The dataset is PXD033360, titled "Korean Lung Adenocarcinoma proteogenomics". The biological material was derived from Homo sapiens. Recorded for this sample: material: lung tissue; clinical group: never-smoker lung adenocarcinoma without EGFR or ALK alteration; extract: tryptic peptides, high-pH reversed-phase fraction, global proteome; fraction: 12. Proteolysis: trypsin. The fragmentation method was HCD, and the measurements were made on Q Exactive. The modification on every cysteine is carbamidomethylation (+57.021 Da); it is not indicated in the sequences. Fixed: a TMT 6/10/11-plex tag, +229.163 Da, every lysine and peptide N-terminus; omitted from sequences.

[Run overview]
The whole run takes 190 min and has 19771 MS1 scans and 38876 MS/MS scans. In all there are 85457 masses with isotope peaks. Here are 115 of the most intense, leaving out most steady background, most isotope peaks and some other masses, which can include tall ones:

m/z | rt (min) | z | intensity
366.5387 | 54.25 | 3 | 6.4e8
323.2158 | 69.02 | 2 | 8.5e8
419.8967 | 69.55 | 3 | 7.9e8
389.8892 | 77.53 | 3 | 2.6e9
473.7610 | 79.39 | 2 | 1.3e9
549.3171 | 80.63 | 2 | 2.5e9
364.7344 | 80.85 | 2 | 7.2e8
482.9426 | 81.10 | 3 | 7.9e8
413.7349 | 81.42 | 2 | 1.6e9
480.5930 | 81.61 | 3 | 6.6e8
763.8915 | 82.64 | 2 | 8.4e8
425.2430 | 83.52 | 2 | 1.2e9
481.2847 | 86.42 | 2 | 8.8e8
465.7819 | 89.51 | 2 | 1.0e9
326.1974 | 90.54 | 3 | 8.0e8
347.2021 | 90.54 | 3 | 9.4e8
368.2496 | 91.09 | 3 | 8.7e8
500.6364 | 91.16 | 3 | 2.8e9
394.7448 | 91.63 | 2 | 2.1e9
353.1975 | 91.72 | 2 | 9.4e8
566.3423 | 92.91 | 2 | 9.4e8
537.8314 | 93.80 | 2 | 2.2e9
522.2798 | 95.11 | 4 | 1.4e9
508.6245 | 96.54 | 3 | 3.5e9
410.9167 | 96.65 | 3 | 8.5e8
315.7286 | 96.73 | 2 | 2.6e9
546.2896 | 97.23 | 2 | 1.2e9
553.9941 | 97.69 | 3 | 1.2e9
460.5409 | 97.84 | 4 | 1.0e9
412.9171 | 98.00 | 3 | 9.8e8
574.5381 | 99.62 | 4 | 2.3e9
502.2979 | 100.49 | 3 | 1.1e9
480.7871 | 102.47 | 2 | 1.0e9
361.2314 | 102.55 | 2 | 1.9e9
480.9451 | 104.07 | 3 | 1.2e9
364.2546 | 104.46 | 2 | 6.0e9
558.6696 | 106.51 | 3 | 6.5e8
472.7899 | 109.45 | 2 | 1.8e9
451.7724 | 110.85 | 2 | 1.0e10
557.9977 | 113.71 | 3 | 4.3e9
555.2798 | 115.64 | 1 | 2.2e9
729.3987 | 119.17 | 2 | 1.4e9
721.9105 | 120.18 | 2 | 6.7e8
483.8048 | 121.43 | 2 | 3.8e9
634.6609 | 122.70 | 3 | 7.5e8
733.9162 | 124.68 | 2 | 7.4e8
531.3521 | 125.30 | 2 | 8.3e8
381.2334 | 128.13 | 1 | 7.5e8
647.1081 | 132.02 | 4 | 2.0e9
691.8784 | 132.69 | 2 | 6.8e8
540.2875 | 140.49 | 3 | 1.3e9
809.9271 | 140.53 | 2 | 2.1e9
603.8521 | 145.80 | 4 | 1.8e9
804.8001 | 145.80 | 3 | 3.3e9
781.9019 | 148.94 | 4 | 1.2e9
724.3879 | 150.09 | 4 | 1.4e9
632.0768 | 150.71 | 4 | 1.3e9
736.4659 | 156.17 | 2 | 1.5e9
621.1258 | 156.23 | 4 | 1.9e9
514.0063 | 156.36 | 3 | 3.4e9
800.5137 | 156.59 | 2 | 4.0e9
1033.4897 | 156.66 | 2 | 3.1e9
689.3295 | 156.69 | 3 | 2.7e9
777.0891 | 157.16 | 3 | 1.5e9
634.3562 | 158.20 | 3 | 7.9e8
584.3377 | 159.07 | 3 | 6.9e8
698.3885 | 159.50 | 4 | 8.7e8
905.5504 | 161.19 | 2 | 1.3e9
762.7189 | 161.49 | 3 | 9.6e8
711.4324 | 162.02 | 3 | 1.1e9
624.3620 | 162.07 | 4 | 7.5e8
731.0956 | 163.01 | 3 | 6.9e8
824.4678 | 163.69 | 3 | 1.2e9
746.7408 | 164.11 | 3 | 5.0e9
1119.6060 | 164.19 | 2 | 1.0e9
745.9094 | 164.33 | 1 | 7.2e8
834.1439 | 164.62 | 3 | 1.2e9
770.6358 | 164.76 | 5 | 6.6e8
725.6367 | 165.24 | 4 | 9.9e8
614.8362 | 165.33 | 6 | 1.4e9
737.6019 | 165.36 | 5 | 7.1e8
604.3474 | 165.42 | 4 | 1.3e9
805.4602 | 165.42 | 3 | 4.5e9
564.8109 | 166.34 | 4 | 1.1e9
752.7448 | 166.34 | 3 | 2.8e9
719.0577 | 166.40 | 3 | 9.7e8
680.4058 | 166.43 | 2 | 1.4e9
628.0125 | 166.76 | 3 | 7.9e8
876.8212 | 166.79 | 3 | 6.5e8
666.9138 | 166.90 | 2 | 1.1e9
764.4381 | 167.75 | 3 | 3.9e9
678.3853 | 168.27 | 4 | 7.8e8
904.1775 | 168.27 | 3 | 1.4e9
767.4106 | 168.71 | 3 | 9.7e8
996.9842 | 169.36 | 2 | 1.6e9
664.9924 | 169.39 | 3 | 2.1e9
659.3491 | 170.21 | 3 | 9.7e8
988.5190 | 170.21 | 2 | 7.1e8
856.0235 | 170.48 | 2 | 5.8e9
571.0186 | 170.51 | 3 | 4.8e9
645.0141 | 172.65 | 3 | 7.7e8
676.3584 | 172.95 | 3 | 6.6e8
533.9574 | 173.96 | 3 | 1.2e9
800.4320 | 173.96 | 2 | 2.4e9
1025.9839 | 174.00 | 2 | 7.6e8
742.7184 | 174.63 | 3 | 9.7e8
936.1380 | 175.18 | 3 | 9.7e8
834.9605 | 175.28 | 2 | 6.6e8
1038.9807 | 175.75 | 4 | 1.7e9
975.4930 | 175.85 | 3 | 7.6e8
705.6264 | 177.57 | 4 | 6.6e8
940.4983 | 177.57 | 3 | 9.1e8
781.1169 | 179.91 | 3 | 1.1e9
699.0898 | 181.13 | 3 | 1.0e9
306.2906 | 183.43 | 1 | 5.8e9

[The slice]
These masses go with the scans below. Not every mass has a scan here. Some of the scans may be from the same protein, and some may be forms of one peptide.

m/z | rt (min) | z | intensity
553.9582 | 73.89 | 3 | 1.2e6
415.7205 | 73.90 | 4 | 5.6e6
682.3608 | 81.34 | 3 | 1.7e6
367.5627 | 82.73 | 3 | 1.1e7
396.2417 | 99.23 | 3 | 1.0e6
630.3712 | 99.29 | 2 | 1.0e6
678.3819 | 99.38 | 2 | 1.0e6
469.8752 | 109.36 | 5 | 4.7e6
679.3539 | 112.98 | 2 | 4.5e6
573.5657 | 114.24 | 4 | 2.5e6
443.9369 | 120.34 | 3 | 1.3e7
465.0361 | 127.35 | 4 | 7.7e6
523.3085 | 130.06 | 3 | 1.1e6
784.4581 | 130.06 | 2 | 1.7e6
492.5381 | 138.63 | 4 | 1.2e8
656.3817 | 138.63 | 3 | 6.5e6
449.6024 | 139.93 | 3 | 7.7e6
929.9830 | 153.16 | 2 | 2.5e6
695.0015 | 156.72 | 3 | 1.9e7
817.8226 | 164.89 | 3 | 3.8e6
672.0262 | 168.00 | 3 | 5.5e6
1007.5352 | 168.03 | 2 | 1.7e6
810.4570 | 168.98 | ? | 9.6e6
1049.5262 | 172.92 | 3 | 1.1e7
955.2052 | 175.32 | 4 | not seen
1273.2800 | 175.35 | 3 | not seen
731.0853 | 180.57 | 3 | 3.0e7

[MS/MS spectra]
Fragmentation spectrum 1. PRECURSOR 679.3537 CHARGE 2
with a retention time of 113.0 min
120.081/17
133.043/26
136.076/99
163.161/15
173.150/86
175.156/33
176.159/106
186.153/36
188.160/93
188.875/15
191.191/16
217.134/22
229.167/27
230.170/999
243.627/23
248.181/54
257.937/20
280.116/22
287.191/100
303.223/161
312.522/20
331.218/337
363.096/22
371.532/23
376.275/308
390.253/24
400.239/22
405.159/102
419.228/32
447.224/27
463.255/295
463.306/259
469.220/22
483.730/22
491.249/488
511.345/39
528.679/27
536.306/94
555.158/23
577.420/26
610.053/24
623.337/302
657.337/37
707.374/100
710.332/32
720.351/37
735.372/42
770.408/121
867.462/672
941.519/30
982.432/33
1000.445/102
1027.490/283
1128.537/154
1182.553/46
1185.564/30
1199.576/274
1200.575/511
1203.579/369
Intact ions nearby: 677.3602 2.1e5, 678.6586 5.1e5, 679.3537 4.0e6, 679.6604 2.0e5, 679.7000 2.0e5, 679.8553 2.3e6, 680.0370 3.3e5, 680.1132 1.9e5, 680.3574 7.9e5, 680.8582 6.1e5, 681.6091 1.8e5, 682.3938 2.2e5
Ion assignments: 376.275 y1, 463.306 y2, 623.337 y3, 770.408 y4, 867.462 y5, 1027.490 y6, 331.218 b1, 491.249 b2, 735.372 b4, 982.432 b6, 303.223 a1, 463.255 a2, 707.374 a4, 405.159 internal-CPF, 120.081 imm F, 133.043 imm C(cam), 230.170 cleaved tag
Interpretation: TCPFCSK (confidence 99%)
From: Prostaglandin E synthase 2 (PTGES2, Q9H7Z7)

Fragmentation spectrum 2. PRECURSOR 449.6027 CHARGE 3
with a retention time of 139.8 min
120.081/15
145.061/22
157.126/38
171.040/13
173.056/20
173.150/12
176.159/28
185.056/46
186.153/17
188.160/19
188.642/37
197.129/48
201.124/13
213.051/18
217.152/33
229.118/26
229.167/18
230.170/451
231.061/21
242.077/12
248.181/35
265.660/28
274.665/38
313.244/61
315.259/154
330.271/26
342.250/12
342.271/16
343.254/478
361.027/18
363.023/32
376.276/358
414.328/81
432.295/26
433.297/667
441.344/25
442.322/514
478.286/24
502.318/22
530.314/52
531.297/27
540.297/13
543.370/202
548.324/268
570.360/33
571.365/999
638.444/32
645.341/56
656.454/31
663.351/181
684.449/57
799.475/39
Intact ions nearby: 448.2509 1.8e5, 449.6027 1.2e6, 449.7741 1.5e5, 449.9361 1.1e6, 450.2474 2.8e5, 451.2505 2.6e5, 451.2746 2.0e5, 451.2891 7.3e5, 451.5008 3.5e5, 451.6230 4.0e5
Ion assignments: 376.276 y1, 188.642 y1²⁺, 433.297 y2, 217.152 y2²⁺, 548.324 y3, 274.665 y3²⁺, 343.254 b1, 799.475 b4, 530.314 y3-H2O, 531.297 y3-NH3, 265.660 y3-H2O²⁺, 315.259 a1, 230.170 cleaved tag
Interpretation: IYHRDGK (confidence 70%) or other (confidence 30%)
From: Phosphatidylinositol 3-kinase regulatory subunit gamma (PIK3R3, Q92569), if the peptide is right

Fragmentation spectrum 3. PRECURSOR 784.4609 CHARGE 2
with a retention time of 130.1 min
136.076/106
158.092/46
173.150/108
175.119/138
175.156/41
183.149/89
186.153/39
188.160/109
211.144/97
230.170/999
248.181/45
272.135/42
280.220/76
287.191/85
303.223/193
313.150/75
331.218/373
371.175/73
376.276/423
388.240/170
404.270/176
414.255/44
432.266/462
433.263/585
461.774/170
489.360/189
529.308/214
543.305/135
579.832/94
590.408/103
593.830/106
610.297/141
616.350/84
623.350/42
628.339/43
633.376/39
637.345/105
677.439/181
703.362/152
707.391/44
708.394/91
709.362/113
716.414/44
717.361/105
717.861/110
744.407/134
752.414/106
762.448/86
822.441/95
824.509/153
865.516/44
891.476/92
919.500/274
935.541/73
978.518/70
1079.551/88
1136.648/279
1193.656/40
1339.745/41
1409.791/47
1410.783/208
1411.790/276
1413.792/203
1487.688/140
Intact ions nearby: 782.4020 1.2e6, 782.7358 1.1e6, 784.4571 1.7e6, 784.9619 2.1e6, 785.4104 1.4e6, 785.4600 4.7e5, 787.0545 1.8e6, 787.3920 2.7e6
Ion assignments: 376.276 y1, 489.360 y2, 590.408 y3, 677.439 y4, 824.509 y5, 1136.648 y8, 331.218 b1, 432.266 b2, 616.350 b4, 744.407 b5, 891.476 b6, 978.518 b7, 1079.551 b8, 935.541 y6-NH3, 414.255 b2-H2O, 303.223 a1, 404.270 a2, 716.414 a5, 313.150 internal-PSQ, 230.170 cleaved tag
Interpretation: TTPSQFSTLK (confidence 99%)
From: Nipped-B-like protein (NIPBL, Q6KC79)
Further peaks fit a co-eluting peptide: KYDGYTSCPLVTGYNR (3+), giving 175.119 y1, 610.297 y5, 709.362 y6, 822.441 y7, 865.516 b3, 919.500 y8, 1487.688 y13

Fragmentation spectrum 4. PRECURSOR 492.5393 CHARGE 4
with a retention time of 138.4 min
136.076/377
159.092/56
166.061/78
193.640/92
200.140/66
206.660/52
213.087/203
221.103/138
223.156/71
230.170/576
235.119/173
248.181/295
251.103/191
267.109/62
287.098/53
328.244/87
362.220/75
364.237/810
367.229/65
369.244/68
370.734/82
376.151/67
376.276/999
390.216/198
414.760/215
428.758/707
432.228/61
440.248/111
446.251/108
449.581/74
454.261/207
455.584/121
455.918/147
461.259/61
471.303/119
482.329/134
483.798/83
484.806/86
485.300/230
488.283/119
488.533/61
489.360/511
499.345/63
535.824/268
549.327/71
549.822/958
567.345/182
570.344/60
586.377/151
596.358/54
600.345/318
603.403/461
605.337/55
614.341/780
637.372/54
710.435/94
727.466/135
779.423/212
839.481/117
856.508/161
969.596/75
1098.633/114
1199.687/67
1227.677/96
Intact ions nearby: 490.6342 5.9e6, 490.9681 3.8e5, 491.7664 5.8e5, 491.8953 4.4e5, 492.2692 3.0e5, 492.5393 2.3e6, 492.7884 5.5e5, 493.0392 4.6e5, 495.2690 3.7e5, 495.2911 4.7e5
Ion assignments: 376.276 y1, 489.360 y2, 603.403 y3, 370.734 y4²⁺, 193.640 b1²⁺, 727.466 b4, 364.237 b4²⁺, 856.508 b5, 428.758 b5²⁺, 969.596 b6, 485.300 b6²⁺, 1098.633 b7, 549.822 b7²⁺, 1227.677 b8, 614.341 b8²⁺, 455.584 b9³⁺, 586.377 y3-NH3, 362.220 y4-NH3²⁺, 482.329 b2-NH3, 710.435 b4-NH3, 839.481 b5-NH3, 605.337 b8-H2O²⁺, 1199.687 a8, 488.283 prec-NH3⁴⁺, 267.109 internal-EH, 230.170 cleaved tag, 455.918 b9³⁺ iso1, 488.533 prec-NH3⁴⁺ iso1
Interpretation: RILDEIEEHNIK (confidence 99%)
From: Septin-2 (SEPTIN2, Q15019)

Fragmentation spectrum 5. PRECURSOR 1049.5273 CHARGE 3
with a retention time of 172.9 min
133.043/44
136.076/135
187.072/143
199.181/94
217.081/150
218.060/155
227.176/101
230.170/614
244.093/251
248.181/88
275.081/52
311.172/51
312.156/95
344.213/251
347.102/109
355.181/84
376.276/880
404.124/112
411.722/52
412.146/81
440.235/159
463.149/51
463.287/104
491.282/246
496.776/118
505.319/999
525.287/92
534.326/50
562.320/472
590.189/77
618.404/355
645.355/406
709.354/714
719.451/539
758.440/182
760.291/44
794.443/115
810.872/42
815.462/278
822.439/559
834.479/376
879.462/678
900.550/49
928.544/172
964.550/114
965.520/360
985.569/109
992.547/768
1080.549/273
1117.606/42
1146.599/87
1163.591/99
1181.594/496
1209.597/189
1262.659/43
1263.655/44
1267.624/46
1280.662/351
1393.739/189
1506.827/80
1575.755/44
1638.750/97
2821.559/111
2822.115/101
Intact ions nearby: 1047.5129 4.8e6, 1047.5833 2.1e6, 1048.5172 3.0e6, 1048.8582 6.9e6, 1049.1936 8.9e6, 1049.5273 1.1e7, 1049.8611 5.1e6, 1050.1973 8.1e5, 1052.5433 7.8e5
Ion assignments: 376.276 y1, 505.319 y2, 618.404 y3, 719.451 y4, 834.479 y5, 965.520 y6, 1080.549 y7, 1181.594 y8, 1280.662 y9, 1393.739 y10, 1506.827 y11, 344.213 b1, 491.282 b2, 562.320 b3, 709.354 b4, 822.439 b5, 879.462 b6, 992.547 b7, 1209.597 b9, 1638.750 b14, 1163.591 y8-H2O, 1262.659 y9-H2O, 645.355 b4-CH4SO, 758.440 b5-CH4SO, 815.462 b6-CH4SO, 928.544 b7-CH4SO, 985.569 b8-CH4SO, 463.287 a2, 534.326 a3, 794.443 a5, 964.550 a7, 187.072 internal-GE, 199.181 internal-II-CO, 217.081 internal-TD, 218.060 internal-GC, 227.176 internal-II, 244.093 internal-GEG, 275.081 internal-GCG, 347.102 internal-CGE, 404.124 internal-GCGE, 463.149 internal-TDMD, 133.043 imm C(cam), 230.170 cleaved tag, 1263.655 y9-H2O iso1
Interpretation: NFAM[Oxidation]IGLGCGEGGEIIVTDMDTIEK as its M+2 isotope (confidence 99%)
From: Ubiquitin-like modifier-activating enzyme 1 (UBA1, P22314)

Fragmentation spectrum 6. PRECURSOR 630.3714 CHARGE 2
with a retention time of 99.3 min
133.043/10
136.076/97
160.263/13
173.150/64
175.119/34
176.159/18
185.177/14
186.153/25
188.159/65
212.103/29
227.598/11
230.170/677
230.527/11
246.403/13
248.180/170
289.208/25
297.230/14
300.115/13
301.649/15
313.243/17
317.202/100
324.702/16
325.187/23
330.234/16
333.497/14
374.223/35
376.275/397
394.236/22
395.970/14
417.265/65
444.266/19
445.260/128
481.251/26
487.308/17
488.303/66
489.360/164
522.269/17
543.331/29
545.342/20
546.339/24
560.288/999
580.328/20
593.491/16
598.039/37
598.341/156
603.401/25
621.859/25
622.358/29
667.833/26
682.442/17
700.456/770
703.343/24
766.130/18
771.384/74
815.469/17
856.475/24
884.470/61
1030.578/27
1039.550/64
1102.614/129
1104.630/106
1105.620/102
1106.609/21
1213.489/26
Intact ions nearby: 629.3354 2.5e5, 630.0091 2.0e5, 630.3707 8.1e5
Ion assignments: 376.275 y1, 489.360 y2, 603.401 y3, 700.456 y4, 317.202 b1, 374.223 b2, 445.260 b3, 560.288 b4, 771.384 b6, 884.470 b7, 682.442 y4-H2O, 289.208 a1, 417.265 a3, 856.475 a7, 621.859 prec-NH3²⁺, 212.103 internal-PN, 325.187 internal-PNL, 230.170 cleaved tag, 622.358 prec-NH3²⁺ iso1
Interpretation: SGADPNLK (confidence 99%)
From: Oxysterol-binding protein-related protein 1 (OSBPL1A, Q9BXW6)

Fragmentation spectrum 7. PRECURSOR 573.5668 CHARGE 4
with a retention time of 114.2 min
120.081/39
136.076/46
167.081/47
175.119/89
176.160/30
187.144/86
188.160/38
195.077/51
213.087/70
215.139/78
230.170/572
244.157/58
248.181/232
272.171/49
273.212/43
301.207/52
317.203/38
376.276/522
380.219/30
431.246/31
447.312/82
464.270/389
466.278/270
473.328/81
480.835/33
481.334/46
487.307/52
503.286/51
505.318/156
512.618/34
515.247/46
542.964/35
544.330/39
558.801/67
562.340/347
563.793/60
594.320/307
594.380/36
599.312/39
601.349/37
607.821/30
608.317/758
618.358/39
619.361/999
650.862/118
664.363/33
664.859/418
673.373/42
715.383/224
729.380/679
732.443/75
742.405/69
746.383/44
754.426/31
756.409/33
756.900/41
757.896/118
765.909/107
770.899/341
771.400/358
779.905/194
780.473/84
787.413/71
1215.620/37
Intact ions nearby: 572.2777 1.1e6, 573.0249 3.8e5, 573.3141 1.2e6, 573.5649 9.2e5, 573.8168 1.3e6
Ion assignments: 376.276 y1, 505.318 y2, 562.340 y3, 619.361 y4, 732.443 y5, 301.207 b1, 380.219 b5²⁺, 1215.620 b10, 608.317 b10²⁺, 664.859 b11²⁺, 729.380 b12²⁺, 779.905 b13²⁺, 487.307 y2-H2O, 244.157 y2-H2O²⁺, 544.330 y3-H2O, 601.349 y4-H2O, 757.896 y13-NH3²⁺, 742.405 b5-NH3, 563.793 b9-H2O²⁺, 599.312 b10-H2O²⁺, 770.899 b13-H2O²⁺, 273.212 a1, 187.144 internal-TL-CO, 215.139 internal-TL, 230.170 cleaved tag, 771.400 b13-H2O²⁺ iso1
Interpretation: ASQSRPNSSALETLGGEK as its M+1 isotope (confidence 99%)
From: Serine/threonine-protein kinase 10 (STK10, O94804)

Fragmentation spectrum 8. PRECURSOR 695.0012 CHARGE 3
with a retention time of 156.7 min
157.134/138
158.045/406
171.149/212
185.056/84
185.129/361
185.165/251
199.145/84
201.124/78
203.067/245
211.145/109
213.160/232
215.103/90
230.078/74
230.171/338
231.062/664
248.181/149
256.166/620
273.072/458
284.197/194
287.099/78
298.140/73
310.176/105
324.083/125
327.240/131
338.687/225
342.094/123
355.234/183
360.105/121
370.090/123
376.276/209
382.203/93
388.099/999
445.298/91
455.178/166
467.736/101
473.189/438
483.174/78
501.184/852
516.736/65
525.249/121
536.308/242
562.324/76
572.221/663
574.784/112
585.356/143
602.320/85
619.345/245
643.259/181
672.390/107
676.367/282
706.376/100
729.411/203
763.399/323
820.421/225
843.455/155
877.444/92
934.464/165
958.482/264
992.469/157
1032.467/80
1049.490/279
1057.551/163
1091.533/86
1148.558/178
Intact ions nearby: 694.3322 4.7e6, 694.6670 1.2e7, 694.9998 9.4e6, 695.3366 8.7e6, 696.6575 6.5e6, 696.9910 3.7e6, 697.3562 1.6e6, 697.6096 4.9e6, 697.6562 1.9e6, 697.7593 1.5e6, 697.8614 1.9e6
Ion assignments: -
Interpretation: no peptide assigned

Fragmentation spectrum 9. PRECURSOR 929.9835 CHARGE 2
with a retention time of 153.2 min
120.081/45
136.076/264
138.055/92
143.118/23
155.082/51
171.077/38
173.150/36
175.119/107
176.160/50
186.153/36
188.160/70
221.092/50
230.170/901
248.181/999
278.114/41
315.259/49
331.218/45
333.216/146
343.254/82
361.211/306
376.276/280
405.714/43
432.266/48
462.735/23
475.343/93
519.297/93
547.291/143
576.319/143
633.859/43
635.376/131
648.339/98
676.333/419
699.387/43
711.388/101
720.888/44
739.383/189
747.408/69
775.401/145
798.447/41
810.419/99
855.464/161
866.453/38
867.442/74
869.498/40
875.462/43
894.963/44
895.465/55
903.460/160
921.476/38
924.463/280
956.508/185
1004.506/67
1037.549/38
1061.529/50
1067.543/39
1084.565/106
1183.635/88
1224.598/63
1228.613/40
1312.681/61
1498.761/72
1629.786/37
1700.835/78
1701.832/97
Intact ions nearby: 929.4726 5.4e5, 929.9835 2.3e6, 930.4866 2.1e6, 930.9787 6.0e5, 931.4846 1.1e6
Ion assignments: 376.276 y1, 475.343 y2, 635.376 y3, 798.447 y4, 855.464 y5, 956.508 y6, 1084.565 y7, 1183.635 y8, 1312.681 y9, 1498.761 y10, 361.211 b1, 547.291 b2, 676.333 b3, 775.401 b4, 903.460 b5, 1004.506 b6, 1061.529 b7, 1224.598 b8, 1067.543 y7-NH3, 333.216 a1, 519.297 a2, 648.339 a3, 747.408 a4, 875.462 a5, 921.476 prec-NH3²⁺, 221.092 internal-GY, 136.076 imm Y, 230.170 cleaved tag
Interpretation: MWEVQTGYCVK (confidence 99%)
From: Platelet-activating factor acetylhydrolase IB subunit beta (PAFAH1B1, P43034)

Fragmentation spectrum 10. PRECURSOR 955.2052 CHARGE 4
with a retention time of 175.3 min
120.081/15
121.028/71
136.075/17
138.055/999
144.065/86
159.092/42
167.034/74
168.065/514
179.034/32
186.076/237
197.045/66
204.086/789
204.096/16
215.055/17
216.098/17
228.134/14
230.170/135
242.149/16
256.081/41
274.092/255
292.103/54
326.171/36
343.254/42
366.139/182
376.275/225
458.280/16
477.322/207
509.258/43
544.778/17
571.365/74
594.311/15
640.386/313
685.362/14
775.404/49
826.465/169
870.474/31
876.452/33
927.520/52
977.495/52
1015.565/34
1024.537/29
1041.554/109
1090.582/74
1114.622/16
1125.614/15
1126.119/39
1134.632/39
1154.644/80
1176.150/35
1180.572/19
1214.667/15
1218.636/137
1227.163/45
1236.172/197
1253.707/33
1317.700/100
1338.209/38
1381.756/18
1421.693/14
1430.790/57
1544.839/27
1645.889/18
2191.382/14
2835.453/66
Ion assignments: 376.275 y1, 477.322 y2, 640.386 y3, 826.465 y4, 927.520 y5, 1041.554 y6, 1154.644 y7, 1253.707 y8, 1381.756 y9, 343.254 b1, 1015.565 b7, 1114.622 b8, 1024.537 y6-NH3, 870.474 b6-NH3, 138.055 ox HexNAc fragment, 144.065 ox HexNAc fragment, 168.065 ox HexNAc-2H2O, 186.076 ox HexNAc-H2O, 204.086 ox HexNAc, 274.092 ox NeuAc-H2O, 292.103 ox NeuAc, 366.139 ox HexHexNAc, 1134.632 Y0²⁺, 1236.172 Y1²⁺, 216.098 internal-NT, 228.134 internal-QV, 242.149 internal-LQ, 136.075 imm Y, 159.092 imm W, 230.170 cleaved tag
Interpretation: LN[Glycan:HexNAc3Hex4NeuAc1]DTTLQVLNTWYTK as its M+1 isotope (confidence 90%)
From: Olfactomedin-4 (OLFM4, Q6UX06)

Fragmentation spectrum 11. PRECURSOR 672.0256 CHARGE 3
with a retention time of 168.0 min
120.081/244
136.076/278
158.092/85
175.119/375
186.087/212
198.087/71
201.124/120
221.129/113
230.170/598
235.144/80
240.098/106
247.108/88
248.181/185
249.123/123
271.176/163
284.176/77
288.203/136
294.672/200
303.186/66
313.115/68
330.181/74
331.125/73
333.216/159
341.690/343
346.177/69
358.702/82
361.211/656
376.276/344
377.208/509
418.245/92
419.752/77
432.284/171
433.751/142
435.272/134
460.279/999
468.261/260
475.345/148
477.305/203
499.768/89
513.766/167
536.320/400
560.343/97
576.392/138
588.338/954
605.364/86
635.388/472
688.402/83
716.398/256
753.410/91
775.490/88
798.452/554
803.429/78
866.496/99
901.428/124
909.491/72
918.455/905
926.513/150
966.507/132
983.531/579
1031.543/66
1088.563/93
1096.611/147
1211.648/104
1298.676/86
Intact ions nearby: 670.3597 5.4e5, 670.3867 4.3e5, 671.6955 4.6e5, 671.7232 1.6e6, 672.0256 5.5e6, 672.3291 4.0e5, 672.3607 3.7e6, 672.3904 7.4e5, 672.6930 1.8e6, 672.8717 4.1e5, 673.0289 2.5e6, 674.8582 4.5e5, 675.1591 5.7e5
Ion assignments: 175.119 y1, 288.203 y2, 435.272 y3, 536.320 y4, 635.388 y5, 798.452 y6, 926.513 y7, 983.531 y8, 1096.611 y9, 1211.648 y10, 1298.676 y11, 361.211 b1, 460.279 b2, 588.338 b3, 716.398 b4, 803.429 b5, 918.455 b6, 1031.543 b7, 1088.563 b8, 158.092 y1-NH3, 271.176 y2-NH3, 418.245 y3-NH3, 909.491 y7-NH3, 966.507 y8-NH3, 901.428 b6-NH3, 333.216 a1, 432.284 a2, 560.343 a3, 688.402 a4, 186.087 internal-GQ, 201.124 internal-VT, 221.129 internal-TF-CO, 249.123 internal-TF, 313.115 internal-QSD-H2O, 331.125 internal-QSD, 120.081 imm F, 136.076 imm Y, 230.170 cleaved tag
Interpretation: MVQQSDLGQYVTFLR (confidence 99%)
From: Alpha-1,3/1,6-mannosyltransferase ALG2 (ALG2, Q9H553)
Further peaks fit a co-eluting peptide: SLHDALCVLAQTVK (3+), giving 376.276 y1, 475.345 y2, 576.392 y3, 753.410 b5, 775.490 y5, 866.496 b6

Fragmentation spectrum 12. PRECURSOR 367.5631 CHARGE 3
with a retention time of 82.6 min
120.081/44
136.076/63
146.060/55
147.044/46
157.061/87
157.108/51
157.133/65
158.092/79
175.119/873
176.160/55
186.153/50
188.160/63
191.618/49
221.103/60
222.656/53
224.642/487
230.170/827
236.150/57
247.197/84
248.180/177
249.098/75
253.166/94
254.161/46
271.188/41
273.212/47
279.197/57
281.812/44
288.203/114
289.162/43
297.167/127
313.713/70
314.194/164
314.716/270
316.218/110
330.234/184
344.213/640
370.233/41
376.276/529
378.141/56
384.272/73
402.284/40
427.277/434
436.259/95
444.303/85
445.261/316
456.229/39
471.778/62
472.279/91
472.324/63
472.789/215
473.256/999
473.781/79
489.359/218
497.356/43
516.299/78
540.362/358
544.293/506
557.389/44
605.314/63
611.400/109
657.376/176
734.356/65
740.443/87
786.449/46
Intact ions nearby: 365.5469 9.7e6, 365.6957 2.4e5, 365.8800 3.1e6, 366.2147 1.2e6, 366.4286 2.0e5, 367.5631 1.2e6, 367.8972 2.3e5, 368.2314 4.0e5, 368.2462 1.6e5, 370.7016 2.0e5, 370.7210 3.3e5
Ion assignments: 175.119 y1, 444.303 y3, 222.656 y3²⁺, 557.389 y4, 279.197 y4²⁺, 314.716 y5²⁺, 344.213 b1, 473.256 b2, 544.293 b3, 657.376 b4, 157.108 y1-H2O, 158.092 y1-NH3, 314.194 y2-NH3, 427.277 y3-NH3, 540.362 y4-NH3, 611.400 y5-NH3, 740.443 y6-NH3, 370.233 y6-H2O²⁺, 456.229 b2-NH3, 316.218 a1, 445.261 a2, 516.299 a3, 230.170 cleaved tag
Interpretation: NEALIRR (confidence 99%)
From: Coiled-coil domain-containing protein 9 (CCDC9, Q9Y3X0)

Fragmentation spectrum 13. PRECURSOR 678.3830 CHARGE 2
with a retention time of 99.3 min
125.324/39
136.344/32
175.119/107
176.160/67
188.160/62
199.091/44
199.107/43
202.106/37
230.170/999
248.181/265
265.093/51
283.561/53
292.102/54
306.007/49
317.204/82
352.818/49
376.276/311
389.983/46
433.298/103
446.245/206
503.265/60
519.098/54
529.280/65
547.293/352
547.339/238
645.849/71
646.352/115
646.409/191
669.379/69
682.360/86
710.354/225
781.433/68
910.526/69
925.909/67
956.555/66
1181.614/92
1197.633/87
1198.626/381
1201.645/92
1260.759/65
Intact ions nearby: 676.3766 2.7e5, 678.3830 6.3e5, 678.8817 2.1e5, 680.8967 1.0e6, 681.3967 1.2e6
Ion assignments: 376.276 y1, 433.298 y2, 547.339 y3, 646.409 y4, 910.526 y6, 317.204 b1, 446.245 b2, 547.293 b3, 710.354 b4, 529.280 b3-H2O, 682.360 a4, 669.379 prec-H2O²⁺, 230.170 cleaved tag
Interpretation: SETYVNGK (confidence 99%)
From: Kinesin-like protein KIF1B (KIF1B, O60333)

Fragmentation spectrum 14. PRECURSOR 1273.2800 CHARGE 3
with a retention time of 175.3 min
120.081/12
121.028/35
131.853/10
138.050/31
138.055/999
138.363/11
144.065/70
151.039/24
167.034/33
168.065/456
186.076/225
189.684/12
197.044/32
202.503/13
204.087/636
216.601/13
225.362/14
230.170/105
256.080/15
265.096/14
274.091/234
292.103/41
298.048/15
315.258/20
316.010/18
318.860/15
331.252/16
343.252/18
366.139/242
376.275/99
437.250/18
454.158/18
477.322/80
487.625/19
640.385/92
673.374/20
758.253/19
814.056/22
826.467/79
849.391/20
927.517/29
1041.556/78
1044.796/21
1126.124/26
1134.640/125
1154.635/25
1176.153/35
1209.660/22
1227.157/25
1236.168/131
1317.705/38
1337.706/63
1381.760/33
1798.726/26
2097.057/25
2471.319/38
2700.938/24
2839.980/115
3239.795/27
Ion assignments: 376.275 y1, 477.322 y2, 640.385 y3, 826.467 y4, 927.517 y5, 1041.556 y6, 1154.635 y7, 1381.760 y9, 343.252 b1, 673.374 b4, 315.258 a1, 138.055 ox HexNAc fragment, 144.065 ox HexNAc fragment, 168.065 ox HexNAc-2H2O, 186.076 ox HexNAc-H2O, 204.087 ox HexNAc, 274.091 ox NeuAc-H2O, 292.103 ox NeuAc, 366.139 ox HexHexNAc, 1134.640 Y0²⁺, 1236.168 Y1²⁺, 1337.706 Y2²⁺, 2471.319 Y1, 230.170 cleaved tag
Interpretation: LN[Glycan:HexNAc3Hex4NeuAc1]DTTLQVLNTWYTK as its M+1 isotope (confidence 90%)
From: Olfactomedin-4 (OLFM4, Q6UX06)

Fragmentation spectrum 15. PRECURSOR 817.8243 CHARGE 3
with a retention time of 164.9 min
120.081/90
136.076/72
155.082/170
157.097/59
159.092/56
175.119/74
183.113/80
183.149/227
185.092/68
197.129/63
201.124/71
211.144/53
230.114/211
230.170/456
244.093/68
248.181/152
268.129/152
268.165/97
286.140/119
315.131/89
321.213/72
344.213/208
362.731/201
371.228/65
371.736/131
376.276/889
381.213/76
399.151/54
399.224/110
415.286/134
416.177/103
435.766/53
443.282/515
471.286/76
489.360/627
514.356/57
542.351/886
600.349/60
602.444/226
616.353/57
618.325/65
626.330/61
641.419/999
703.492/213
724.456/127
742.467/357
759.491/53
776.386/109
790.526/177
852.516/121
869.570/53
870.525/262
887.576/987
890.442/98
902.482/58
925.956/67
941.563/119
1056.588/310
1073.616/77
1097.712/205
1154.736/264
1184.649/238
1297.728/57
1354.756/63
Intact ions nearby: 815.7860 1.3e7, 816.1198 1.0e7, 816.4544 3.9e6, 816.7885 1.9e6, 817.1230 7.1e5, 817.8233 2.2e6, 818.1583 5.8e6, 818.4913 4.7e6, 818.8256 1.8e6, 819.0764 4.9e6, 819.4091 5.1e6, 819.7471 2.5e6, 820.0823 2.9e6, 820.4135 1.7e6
Ion assignments: 376.276 y1, 489.360 y2, 602.444 y3, 703.492 y4, 790.526 y5, 887.576 y6, 1097.712 y8, 1154.736 y9, 344.213 b1, 443.282 b2, 542.351 b3, 641.419 b4, 742.467 b5, 870.525 b6, 941.563 b7, 1056.588 b8, 1184.649 b9, 1297.728 b10, 1354.756 b11, 869.570 y6-H2O, 724.456 b5-H2O, 852.516 b6-H2O, 415.286 a2, 514.356 a3, 155.082 internal-GP, 157.097 internal-PS-CO, 183.113 internal-VT-H2O, 183.149 internal-PL-CO, 185.092 internal-PS, 201.124 internal-VT, 211.144 internal-PL, 230.114 internal-TQ, 244.093 internal-DQ, 268.129 internal-PST-H2O, 268.165 internal-IGP, 286.140 internal-PST, 315.131 internal-QAD, 399.224 internal-LPST, 416.177 internal-TQAD, 230.170 cleaved tag
Interpretation: NVVVTQADQIGPLPSTLIK (confidence 99%)
From: Thioredoxin domain-containing protein 15 (TXNDC15, Q96J42)

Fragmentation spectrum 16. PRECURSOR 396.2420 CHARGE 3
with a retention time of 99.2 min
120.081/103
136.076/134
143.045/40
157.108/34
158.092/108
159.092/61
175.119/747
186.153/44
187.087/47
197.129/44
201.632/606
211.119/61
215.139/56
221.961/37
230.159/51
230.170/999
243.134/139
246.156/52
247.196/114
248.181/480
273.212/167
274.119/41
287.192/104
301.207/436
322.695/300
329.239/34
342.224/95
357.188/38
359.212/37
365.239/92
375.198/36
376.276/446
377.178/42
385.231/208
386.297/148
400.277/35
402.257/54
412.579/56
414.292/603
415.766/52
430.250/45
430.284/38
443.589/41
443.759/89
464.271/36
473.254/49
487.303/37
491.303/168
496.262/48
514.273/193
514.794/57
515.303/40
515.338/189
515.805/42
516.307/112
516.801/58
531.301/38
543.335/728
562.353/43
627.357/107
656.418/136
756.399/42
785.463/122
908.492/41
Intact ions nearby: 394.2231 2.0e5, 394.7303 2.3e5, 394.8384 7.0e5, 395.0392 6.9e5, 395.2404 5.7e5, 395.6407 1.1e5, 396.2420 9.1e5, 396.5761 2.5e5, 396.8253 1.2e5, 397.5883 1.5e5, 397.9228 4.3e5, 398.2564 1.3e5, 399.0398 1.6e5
Ion assignments: 175.119 y1, 402.257 y3, 201.632 y3²⁺, 531.301 y4, 322.695 y5²⁺, 443.759 y7²⁺, 301.207 b1, 414.292 b2, 543.335 b3, 656.418 b4, 785.463 b5, 157.108 y1-H2O, 158.092 y1-NH3, 385.231 y3-NH3, 514.273 y4-NH3, 627.357 y5-NH3, 756.399 y6-NH3, 273.212 a1, 386.297 a2, 515.338 a3, 215.139 internal-LE-CO, 243.134 internal-LE, 357.188 internal-EAR, 230.170 cleaved tag
Interpretation: ALELEARR (confidence 99%)
From: Tumor necrosis factor alpha-induced protein 2 (TNFAIP2, Q03169)

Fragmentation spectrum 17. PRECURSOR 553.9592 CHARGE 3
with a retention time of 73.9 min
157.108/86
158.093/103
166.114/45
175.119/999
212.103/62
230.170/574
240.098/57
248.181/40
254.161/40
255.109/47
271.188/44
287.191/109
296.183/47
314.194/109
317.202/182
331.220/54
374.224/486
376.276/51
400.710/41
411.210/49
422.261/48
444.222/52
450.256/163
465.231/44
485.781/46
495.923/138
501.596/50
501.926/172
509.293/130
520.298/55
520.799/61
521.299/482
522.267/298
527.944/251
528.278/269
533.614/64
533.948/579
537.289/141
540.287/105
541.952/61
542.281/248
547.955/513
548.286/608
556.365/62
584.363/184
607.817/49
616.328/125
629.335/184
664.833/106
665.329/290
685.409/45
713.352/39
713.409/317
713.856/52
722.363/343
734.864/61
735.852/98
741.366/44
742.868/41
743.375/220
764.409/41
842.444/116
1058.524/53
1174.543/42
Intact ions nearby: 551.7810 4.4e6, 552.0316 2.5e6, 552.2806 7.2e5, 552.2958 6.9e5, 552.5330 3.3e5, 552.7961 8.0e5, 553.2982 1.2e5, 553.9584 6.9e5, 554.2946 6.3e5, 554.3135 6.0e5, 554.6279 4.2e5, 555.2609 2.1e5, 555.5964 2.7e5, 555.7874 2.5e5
Ion assignments: 175.119 y1, 331.220 y2, 166.114 y2²⁺, 317.202 b1, 374.224 b2, 584.363 b4, 713.409 b5, 842.444 b6, 1058.524 b8, 607.817 b9²⁺, 665.329 b10²⁺, 743.375 b11²⁺, 157.108 y1-H2O, 158.093 y1-NH3, 314.194 y2-NH3, 400.710 y6-H2O²⁺, 465.231 y7-H2O²⁺, 734.864 b11-NH3²⁺, 556.365 a4, 685.409 a5, 547.955 prec-H2O³⁺, 548.286 prec-NH3³⁺, 230.170 cleaved tag
Interpretation: SGPLEESERDRR (confidence 99%)
From: Coiled-coil domain-containing protein 9 (CCDC9, Q9Y3X0)

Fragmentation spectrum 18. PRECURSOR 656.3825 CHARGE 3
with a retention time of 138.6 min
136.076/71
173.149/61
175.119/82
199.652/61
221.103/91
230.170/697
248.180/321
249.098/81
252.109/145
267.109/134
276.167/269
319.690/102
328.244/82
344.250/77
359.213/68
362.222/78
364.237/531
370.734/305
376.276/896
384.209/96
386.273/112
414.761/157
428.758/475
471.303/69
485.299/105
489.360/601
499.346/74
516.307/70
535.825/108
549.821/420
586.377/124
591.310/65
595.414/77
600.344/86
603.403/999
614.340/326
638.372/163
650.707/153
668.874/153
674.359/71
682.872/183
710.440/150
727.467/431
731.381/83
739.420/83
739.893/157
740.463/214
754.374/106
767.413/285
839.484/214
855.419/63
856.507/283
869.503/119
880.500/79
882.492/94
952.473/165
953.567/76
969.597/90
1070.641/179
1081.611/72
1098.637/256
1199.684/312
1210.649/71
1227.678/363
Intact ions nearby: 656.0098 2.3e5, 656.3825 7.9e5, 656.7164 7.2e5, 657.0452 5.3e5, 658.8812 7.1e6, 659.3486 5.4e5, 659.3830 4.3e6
The same neutral mass as scan 4, at another charge and at about the same time. The peaks in common include that scan's b7, b7²⁺, b8, b8²⁺, y1, y2, y3 and y4²⁺.
Ion assignments: 376.276 y1, 489.360 y2, 603.403 y3, 740.463 y4, 370.734 y4²⁺, 869.503 y5, 386.273 b1, 727.467 b4, 364.237 b4²⁺, 856.507 b5, 428.758 b5²⁺, 969.597 b6, 485.299 b6²⁺, 1098.637 b7, 549.821 b7²⁺, 1227.678 b8, 614.340 b8²⁺, 682.872 b9²⁺, 739.893 b10²⁺, 586.377 y3-NH3, 362.222 y4-NH3²⁺, 595.414 b3-NH3, 710.440 b4-NH3, 839.484 b5-NH3, 1081.611 b7-NH3, 1210.649 b8-NH3, 674.359 b9-NH3²⁺, 731.381 b10-NH3²⁺, 1070.641 a7, 1199.684 a8, 650.707 prec-NH3³⁺, 249.098 internal-EH-H2O, 252.109 internal-HN, 267.109 internal-EH, 230.170 cleaved tag
Interpretation: RILDEIEEHNIK (confidence 99%)
From: Septin-2 (SEPTIN2, Q15019)

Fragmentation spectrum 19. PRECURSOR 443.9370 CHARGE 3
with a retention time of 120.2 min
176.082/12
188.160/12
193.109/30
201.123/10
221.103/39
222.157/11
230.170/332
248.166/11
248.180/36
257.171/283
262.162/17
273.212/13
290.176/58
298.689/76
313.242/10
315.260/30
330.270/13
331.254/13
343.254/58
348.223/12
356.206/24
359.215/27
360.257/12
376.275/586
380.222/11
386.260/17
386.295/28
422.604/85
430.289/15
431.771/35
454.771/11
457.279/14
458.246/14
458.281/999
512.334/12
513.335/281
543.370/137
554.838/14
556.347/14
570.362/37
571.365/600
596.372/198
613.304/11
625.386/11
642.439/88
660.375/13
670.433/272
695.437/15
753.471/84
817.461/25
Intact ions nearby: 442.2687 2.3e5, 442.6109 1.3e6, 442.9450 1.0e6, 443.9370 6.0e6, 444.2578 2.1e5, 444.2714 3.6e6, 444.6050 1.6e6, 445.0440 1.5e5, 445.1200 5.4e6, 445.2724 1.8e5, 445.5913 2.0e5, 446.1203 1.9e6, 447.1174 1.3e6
Ion assignments: 376.275 y1, 513.335 y2, 257.171 y2²⁺, 660.375 y3, 380.222 y4²⁺, 343.254 b1, 458.281 b2, 571.365 b3, 670.433 b4, 817.461 b5, 596.372 y3-CH4SO, 695.437 y4-CH4SO, 348.223 y4-CH4SO²⁺, 753.471 b5-CH4SO, 315.260 a1, 430.289 a2, 543.370 a3, 642.439 a4, 422.604 prec-CH4SO³⁺, 230.170 cleaved tag
Interpretation: LDIVM[Oxidation]HK (confidence 99%)
From: Olfactomedin-4 (OLFM4, Q6UX06)

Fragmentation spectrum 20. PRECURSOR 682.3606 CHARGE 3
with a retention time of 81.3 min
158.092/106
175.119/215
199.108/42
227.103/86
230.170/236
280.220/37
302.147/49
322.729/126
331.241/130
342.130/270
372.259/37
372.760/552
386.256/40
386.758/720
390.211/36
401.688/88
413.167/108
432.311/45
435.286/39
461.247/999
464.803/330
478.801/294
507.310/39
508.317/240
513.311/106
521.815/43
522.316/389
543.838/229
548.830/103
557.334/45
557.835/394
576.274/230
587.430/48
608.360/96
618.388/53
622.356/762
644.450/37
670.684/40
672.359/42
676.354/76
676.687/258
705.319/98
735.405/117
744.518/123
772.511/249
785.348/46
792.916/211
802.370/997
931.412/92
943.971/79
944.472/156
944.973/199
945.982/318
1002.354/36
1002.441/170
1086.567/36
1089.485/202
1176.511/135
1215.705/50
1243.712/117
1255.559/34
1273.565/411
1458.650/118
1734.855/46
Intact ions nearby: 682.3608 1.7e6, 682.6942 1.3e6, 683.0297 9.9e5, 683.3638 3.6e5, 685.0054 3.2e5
Ion assignments: 175.119 y1, 390.211 y4, 461.247 y5, 576.274 y6, 705.319 y7, 802.370 y8, 401.688 y8²⁺, 931.412 y9, 1002.441 y10, 1089.485 y11, 1176.511 y12, 1273.565 y13, 1458.650 y15, 587.430 b1, 644.450 b2, 322.729 b2²⁺, 772.511 b3, 386.758 b3²⁺, 435.286 b4²⁺, 478.801 b5²⁺, 522.316 b6²⁺, 557.835 b7²⁺, 1243.712 b8, 622.356 b8²⁺, 735.405 b10²⁺, 792.916 b11²⁺, 158.092 y1-NH3, 302.147 y3-NH3, 785.348 y8-NH3, 1255.559 y13-H2O, 513.311 b6-H2O²⁺, 548.830 b7-H2O²⁺, 744.518 a3, 1215.705 a8, 676.354 prec-H2O³⁺, 676.687 prec-NH3³⁺, 199.108 internal-EP-CO, 227.103 internal-EP, 342.130 internal-PED, 413.167 internal-PEDA, 230.170 cleaved tag
Interpretation: KGQPSSAEPEDAAGSR (confidence 99%)
From: Tumor necrosis factor alpha-induced protein 2 (TNFAIP2, Q03169)

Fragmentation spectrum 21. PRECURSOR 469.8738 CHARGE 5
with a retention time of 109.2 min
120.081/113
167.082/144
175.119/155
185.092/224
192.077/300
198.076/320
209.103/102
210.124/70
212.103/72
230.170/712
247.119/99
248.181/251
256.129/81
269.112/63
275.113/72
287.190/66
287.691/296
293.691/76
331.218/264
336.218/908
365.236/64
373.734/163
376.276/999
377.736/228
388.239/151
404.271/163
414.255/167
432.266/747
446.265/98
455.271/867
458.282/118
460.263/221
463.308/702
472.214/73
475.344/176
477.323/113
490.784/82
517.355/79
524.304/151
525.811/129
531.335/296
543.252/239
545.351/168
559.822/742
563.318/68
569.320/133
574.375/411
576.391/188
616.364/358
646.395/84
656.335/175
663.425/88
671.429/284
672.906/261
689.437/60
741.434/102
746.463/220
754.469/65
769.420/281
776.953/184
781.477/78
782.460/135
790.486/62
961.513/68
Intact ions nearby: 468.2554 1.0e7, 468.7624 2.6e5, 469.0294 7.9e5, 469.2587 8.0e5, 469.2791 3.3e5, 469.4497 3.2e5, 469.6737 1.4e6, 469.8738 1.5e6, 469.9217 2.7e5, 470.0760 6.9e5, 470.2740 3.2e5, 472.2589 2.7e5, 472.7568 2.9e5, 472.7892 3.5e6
Ion assignments: 376.276 y1, 463.308 y2, 576.391 y3, 524.304 y7²⁺, 559.822 y8²⁺, 616.364 y9²⁺, 672.906 y10²⁺, 741.434 y11²⁺, 776.953 y12²⁺, 331.218 b1, 432.266 b2, 545.351 b3, 646.395 b4, 414.255 b2-H2O, 404.271 a2, 517.355 a3, 472.214 internal-ARED, 230.170 cleaved tag
Interpretation: TTITM[Oxidation]AHLLAAREDLSK (confidence 90%)
From: Protein FAM98B (FAM98B, Q52LJ0)

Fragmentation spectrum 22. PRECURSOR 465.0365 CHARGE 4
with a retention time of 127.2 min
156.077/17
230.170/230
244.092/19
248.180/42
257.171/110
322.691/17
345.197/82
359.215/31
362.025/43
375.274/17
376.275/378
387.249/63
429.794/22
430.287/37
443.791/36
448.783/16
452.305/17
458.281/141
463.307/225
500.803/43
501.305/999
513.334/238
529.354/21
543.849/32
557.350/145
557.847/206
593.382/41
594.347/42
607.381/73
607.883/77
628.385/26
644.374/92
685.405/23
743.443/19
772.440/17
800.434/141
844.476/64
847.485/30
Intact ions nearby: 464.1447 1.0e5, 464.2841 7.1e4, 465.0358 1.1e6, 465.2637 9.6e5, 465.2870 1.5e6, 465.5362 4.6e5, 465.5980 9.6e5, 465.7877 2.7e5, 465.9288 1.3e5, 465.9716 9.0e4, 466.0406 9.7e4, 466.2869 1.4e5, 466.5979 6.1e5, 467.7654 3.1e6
Relative to scan 19, the neutral mass is about 527.33 Da heavier. Shared peaks include scan 19's y1, y2 and y2²⁺.
Ion assignments: 376.275 y1, 513.334 y2, 257.171 y2²⁺, 644.374 y3, 322.691 y3²⁺, 743.443 y4, 359.215 b1, 387.249 b3²⁺, 443.791 b4²⁺, 501.305 b5²⁺, 557.847 b6²⁺, 607.381 b7²⁺, 230.170 cleaved tag, 607.883 b7²⁺ iso1
Interpretation: EGKLDIVMHK (confidence 99%)
From: Olfactomedin-4 (OLFM4, Q6UX06)
Further peaks fit a co-eluting peptide: DIVAGDMSK (3+), giving 458.281 b2, 463.307 y2, 557.350 b3, 594.347 y3, 628.385 b4, 685.405 b5, 800.434 b6

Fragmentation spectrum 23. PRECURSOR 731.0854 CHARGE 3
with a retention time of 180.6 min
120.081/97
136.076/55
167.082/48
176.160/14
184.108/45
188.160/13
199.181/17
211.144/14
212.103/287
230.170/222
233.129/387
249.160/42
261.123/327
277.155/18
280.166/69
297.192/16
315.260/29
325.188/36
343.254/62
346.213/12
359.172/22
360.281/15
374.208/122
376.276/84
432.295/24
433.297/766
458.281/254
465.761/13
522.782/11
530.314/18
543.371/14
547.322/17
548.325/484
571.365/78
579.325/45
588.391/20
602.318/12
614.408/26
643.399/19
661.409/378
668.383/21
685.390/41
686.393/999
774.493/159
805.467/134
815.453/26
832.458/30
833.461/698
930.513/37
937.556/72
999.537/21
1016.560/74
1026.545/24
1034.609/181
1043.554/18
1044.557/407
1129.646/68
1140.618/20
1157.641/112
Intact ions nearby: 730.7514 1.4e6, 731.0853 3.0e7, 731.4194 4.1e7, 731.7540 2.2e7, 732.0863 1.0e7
Ion assignments: 376.276 y1, 433.297 y2, 548.325 y3, 661.409 y4, 774.493 y5, 937.556 y6, 1034.609 y7, 343.254 b1, 458.281 b2, 571.365 b3, 686.393 b4, 833.461 b5, 930.513 b6, 1044.557 b7, 1157.641 b8, 530.314 y3-H2O, 643.399 y4-H2O, 668.383 b4-H2O, 815.453 b5-H2O, 1026.545 b7-H2O, 1140.618 b8-NH3, 315.260 a1, 543.371 a3, 805.467 a5, 1016.560 a7, 1129.646 a8, 184.108 internal-PN-CO, 211.144 internal-LP, 212.103 internal-PN, 233.129 internal-PY-CO, 249.160 internal-YL-CO, 261.123 internal-PY, 277.155 internal-YL, 325.188 internal-PNL, 359.172 internal-FPN, 374.208 internal-LPY, 602.318 internal-PYLLD, 120.081 imm F, 136.076 imm Y, 230.170 cleaved tag
Interpretation: LDLDFPNLPYLLDGK (confidence 99%)
From: Glutathione S-transferase Mu 3 (GSTM3, P21266)

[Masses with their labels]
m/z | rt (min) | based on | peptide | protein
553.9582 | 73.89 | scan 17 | SGPLEESERDRR | CCDC9
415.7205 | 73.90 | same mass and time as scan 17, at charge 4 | SGPLEESERDRR | CCDC9
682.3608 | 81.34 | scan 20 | KGQPSSAEPEDAAGSR | TNFAIP2
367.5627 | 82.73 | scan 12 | NEALIRR | CCDC9
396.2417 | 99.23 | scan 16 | ALELEARR | TNFAIP2
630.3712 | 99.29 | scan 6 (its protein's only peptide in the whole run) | SGADPNLK | OSBPL1A (rests on one peptide)
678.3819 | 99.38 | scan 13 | SETYVNGK | KIF1B
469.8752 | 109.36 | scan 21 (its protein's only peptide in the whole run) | TTITM[Oxidation]AHLLAAREDLSK | FAM98B (rests on one peptide)
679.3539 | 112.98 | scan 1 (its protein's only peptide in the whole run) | TCPFCSK | PTGES2 (rests on one peptide)
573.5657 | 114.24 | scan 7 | ASQSRPNSSALETLGGEK as its M+1 isotope | STK10
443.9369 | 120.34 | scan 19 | LDIVM[Oxidation]HK | OLFM4
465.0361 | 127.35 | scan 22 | EGKLDIVMHK | OLFM4
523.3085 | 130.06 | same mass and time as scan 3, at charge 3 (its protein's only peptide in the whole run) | TTPSQFSTLK | NIPBL (rests on one peptide)
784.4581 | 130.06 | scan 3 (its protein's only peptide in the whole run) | TTPSQFSTLK | NIPBL (rests on one peptide)
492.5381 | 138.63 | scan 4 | RILDEIEEHNIK | SEPTIN2
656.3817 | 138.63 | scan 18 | RILDEIEEHNIK | SEPTIN2
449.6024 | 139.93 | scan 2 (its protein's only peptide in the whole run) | IYHRDGK (uncertain) | PIK3R3, if the peptide is right (rests on one peptide)
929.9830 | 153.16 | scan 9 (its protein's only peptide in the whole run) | MWEVQTGYCVK | PAFAH1B1 (rests on one peptide)
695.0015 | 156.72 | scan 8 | unassigned | -
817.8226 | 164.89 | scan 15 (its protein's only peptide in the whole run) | NVVVTQADQIGPLPSTLIK | TXNDC15 (rests on one peptide)
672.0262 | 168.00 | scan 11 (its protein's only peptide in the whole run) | MVQQSDLGQYVTFLR | ALG2 (rests on one peptide)
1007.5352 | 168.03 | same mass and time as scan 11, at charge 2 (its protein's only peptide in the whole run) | MVQQSDLGQYVTFLR | ALG2 (rests on one peptide)
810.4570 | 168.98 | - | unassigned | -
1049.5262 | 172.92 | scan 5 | NFAM[Oxidation]IGLGCGEGGEIIVTDMDTIEK as its M+2 isotope | UBA1
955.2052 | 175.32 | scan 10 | LN[Glycan:HexNAc3Hex4NeuAc1]DTTLQVLNTWYTK as its M+1 isotope | OLFM4
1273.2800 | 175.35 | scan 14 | LN[Glycan:HexNAc3Hex4NeuAc1]DTTLQVLNTWYTK as its M+1 isotope | OLFM4
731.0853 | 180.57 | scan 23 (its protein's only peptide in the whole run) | LDLDFPNLPYLLDGK | GSTM3 (rests on one peptide)

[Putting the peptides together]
- Scans 10, 14, 19 and 22: 3 peptides of Olfactomedin-4 (OLFM4, Q6UX06). These scans cover residues 410-424 and 464-473 of its 510 residues.
- Scans 12 and 17: 2 peptides of Coiled-coil domain-containing protein 9 (CCDC9, Q9Y3X0). These scans cover residues 28-34 and 202-213 of its 531 residues.
- Scans 16 and 20: 2 peptides of Tumor necrosis factor alpha-induced protein 2 (TNFAIP2, Q03169). These scans cover residues 54-69 and 335-342 of its 654 residues.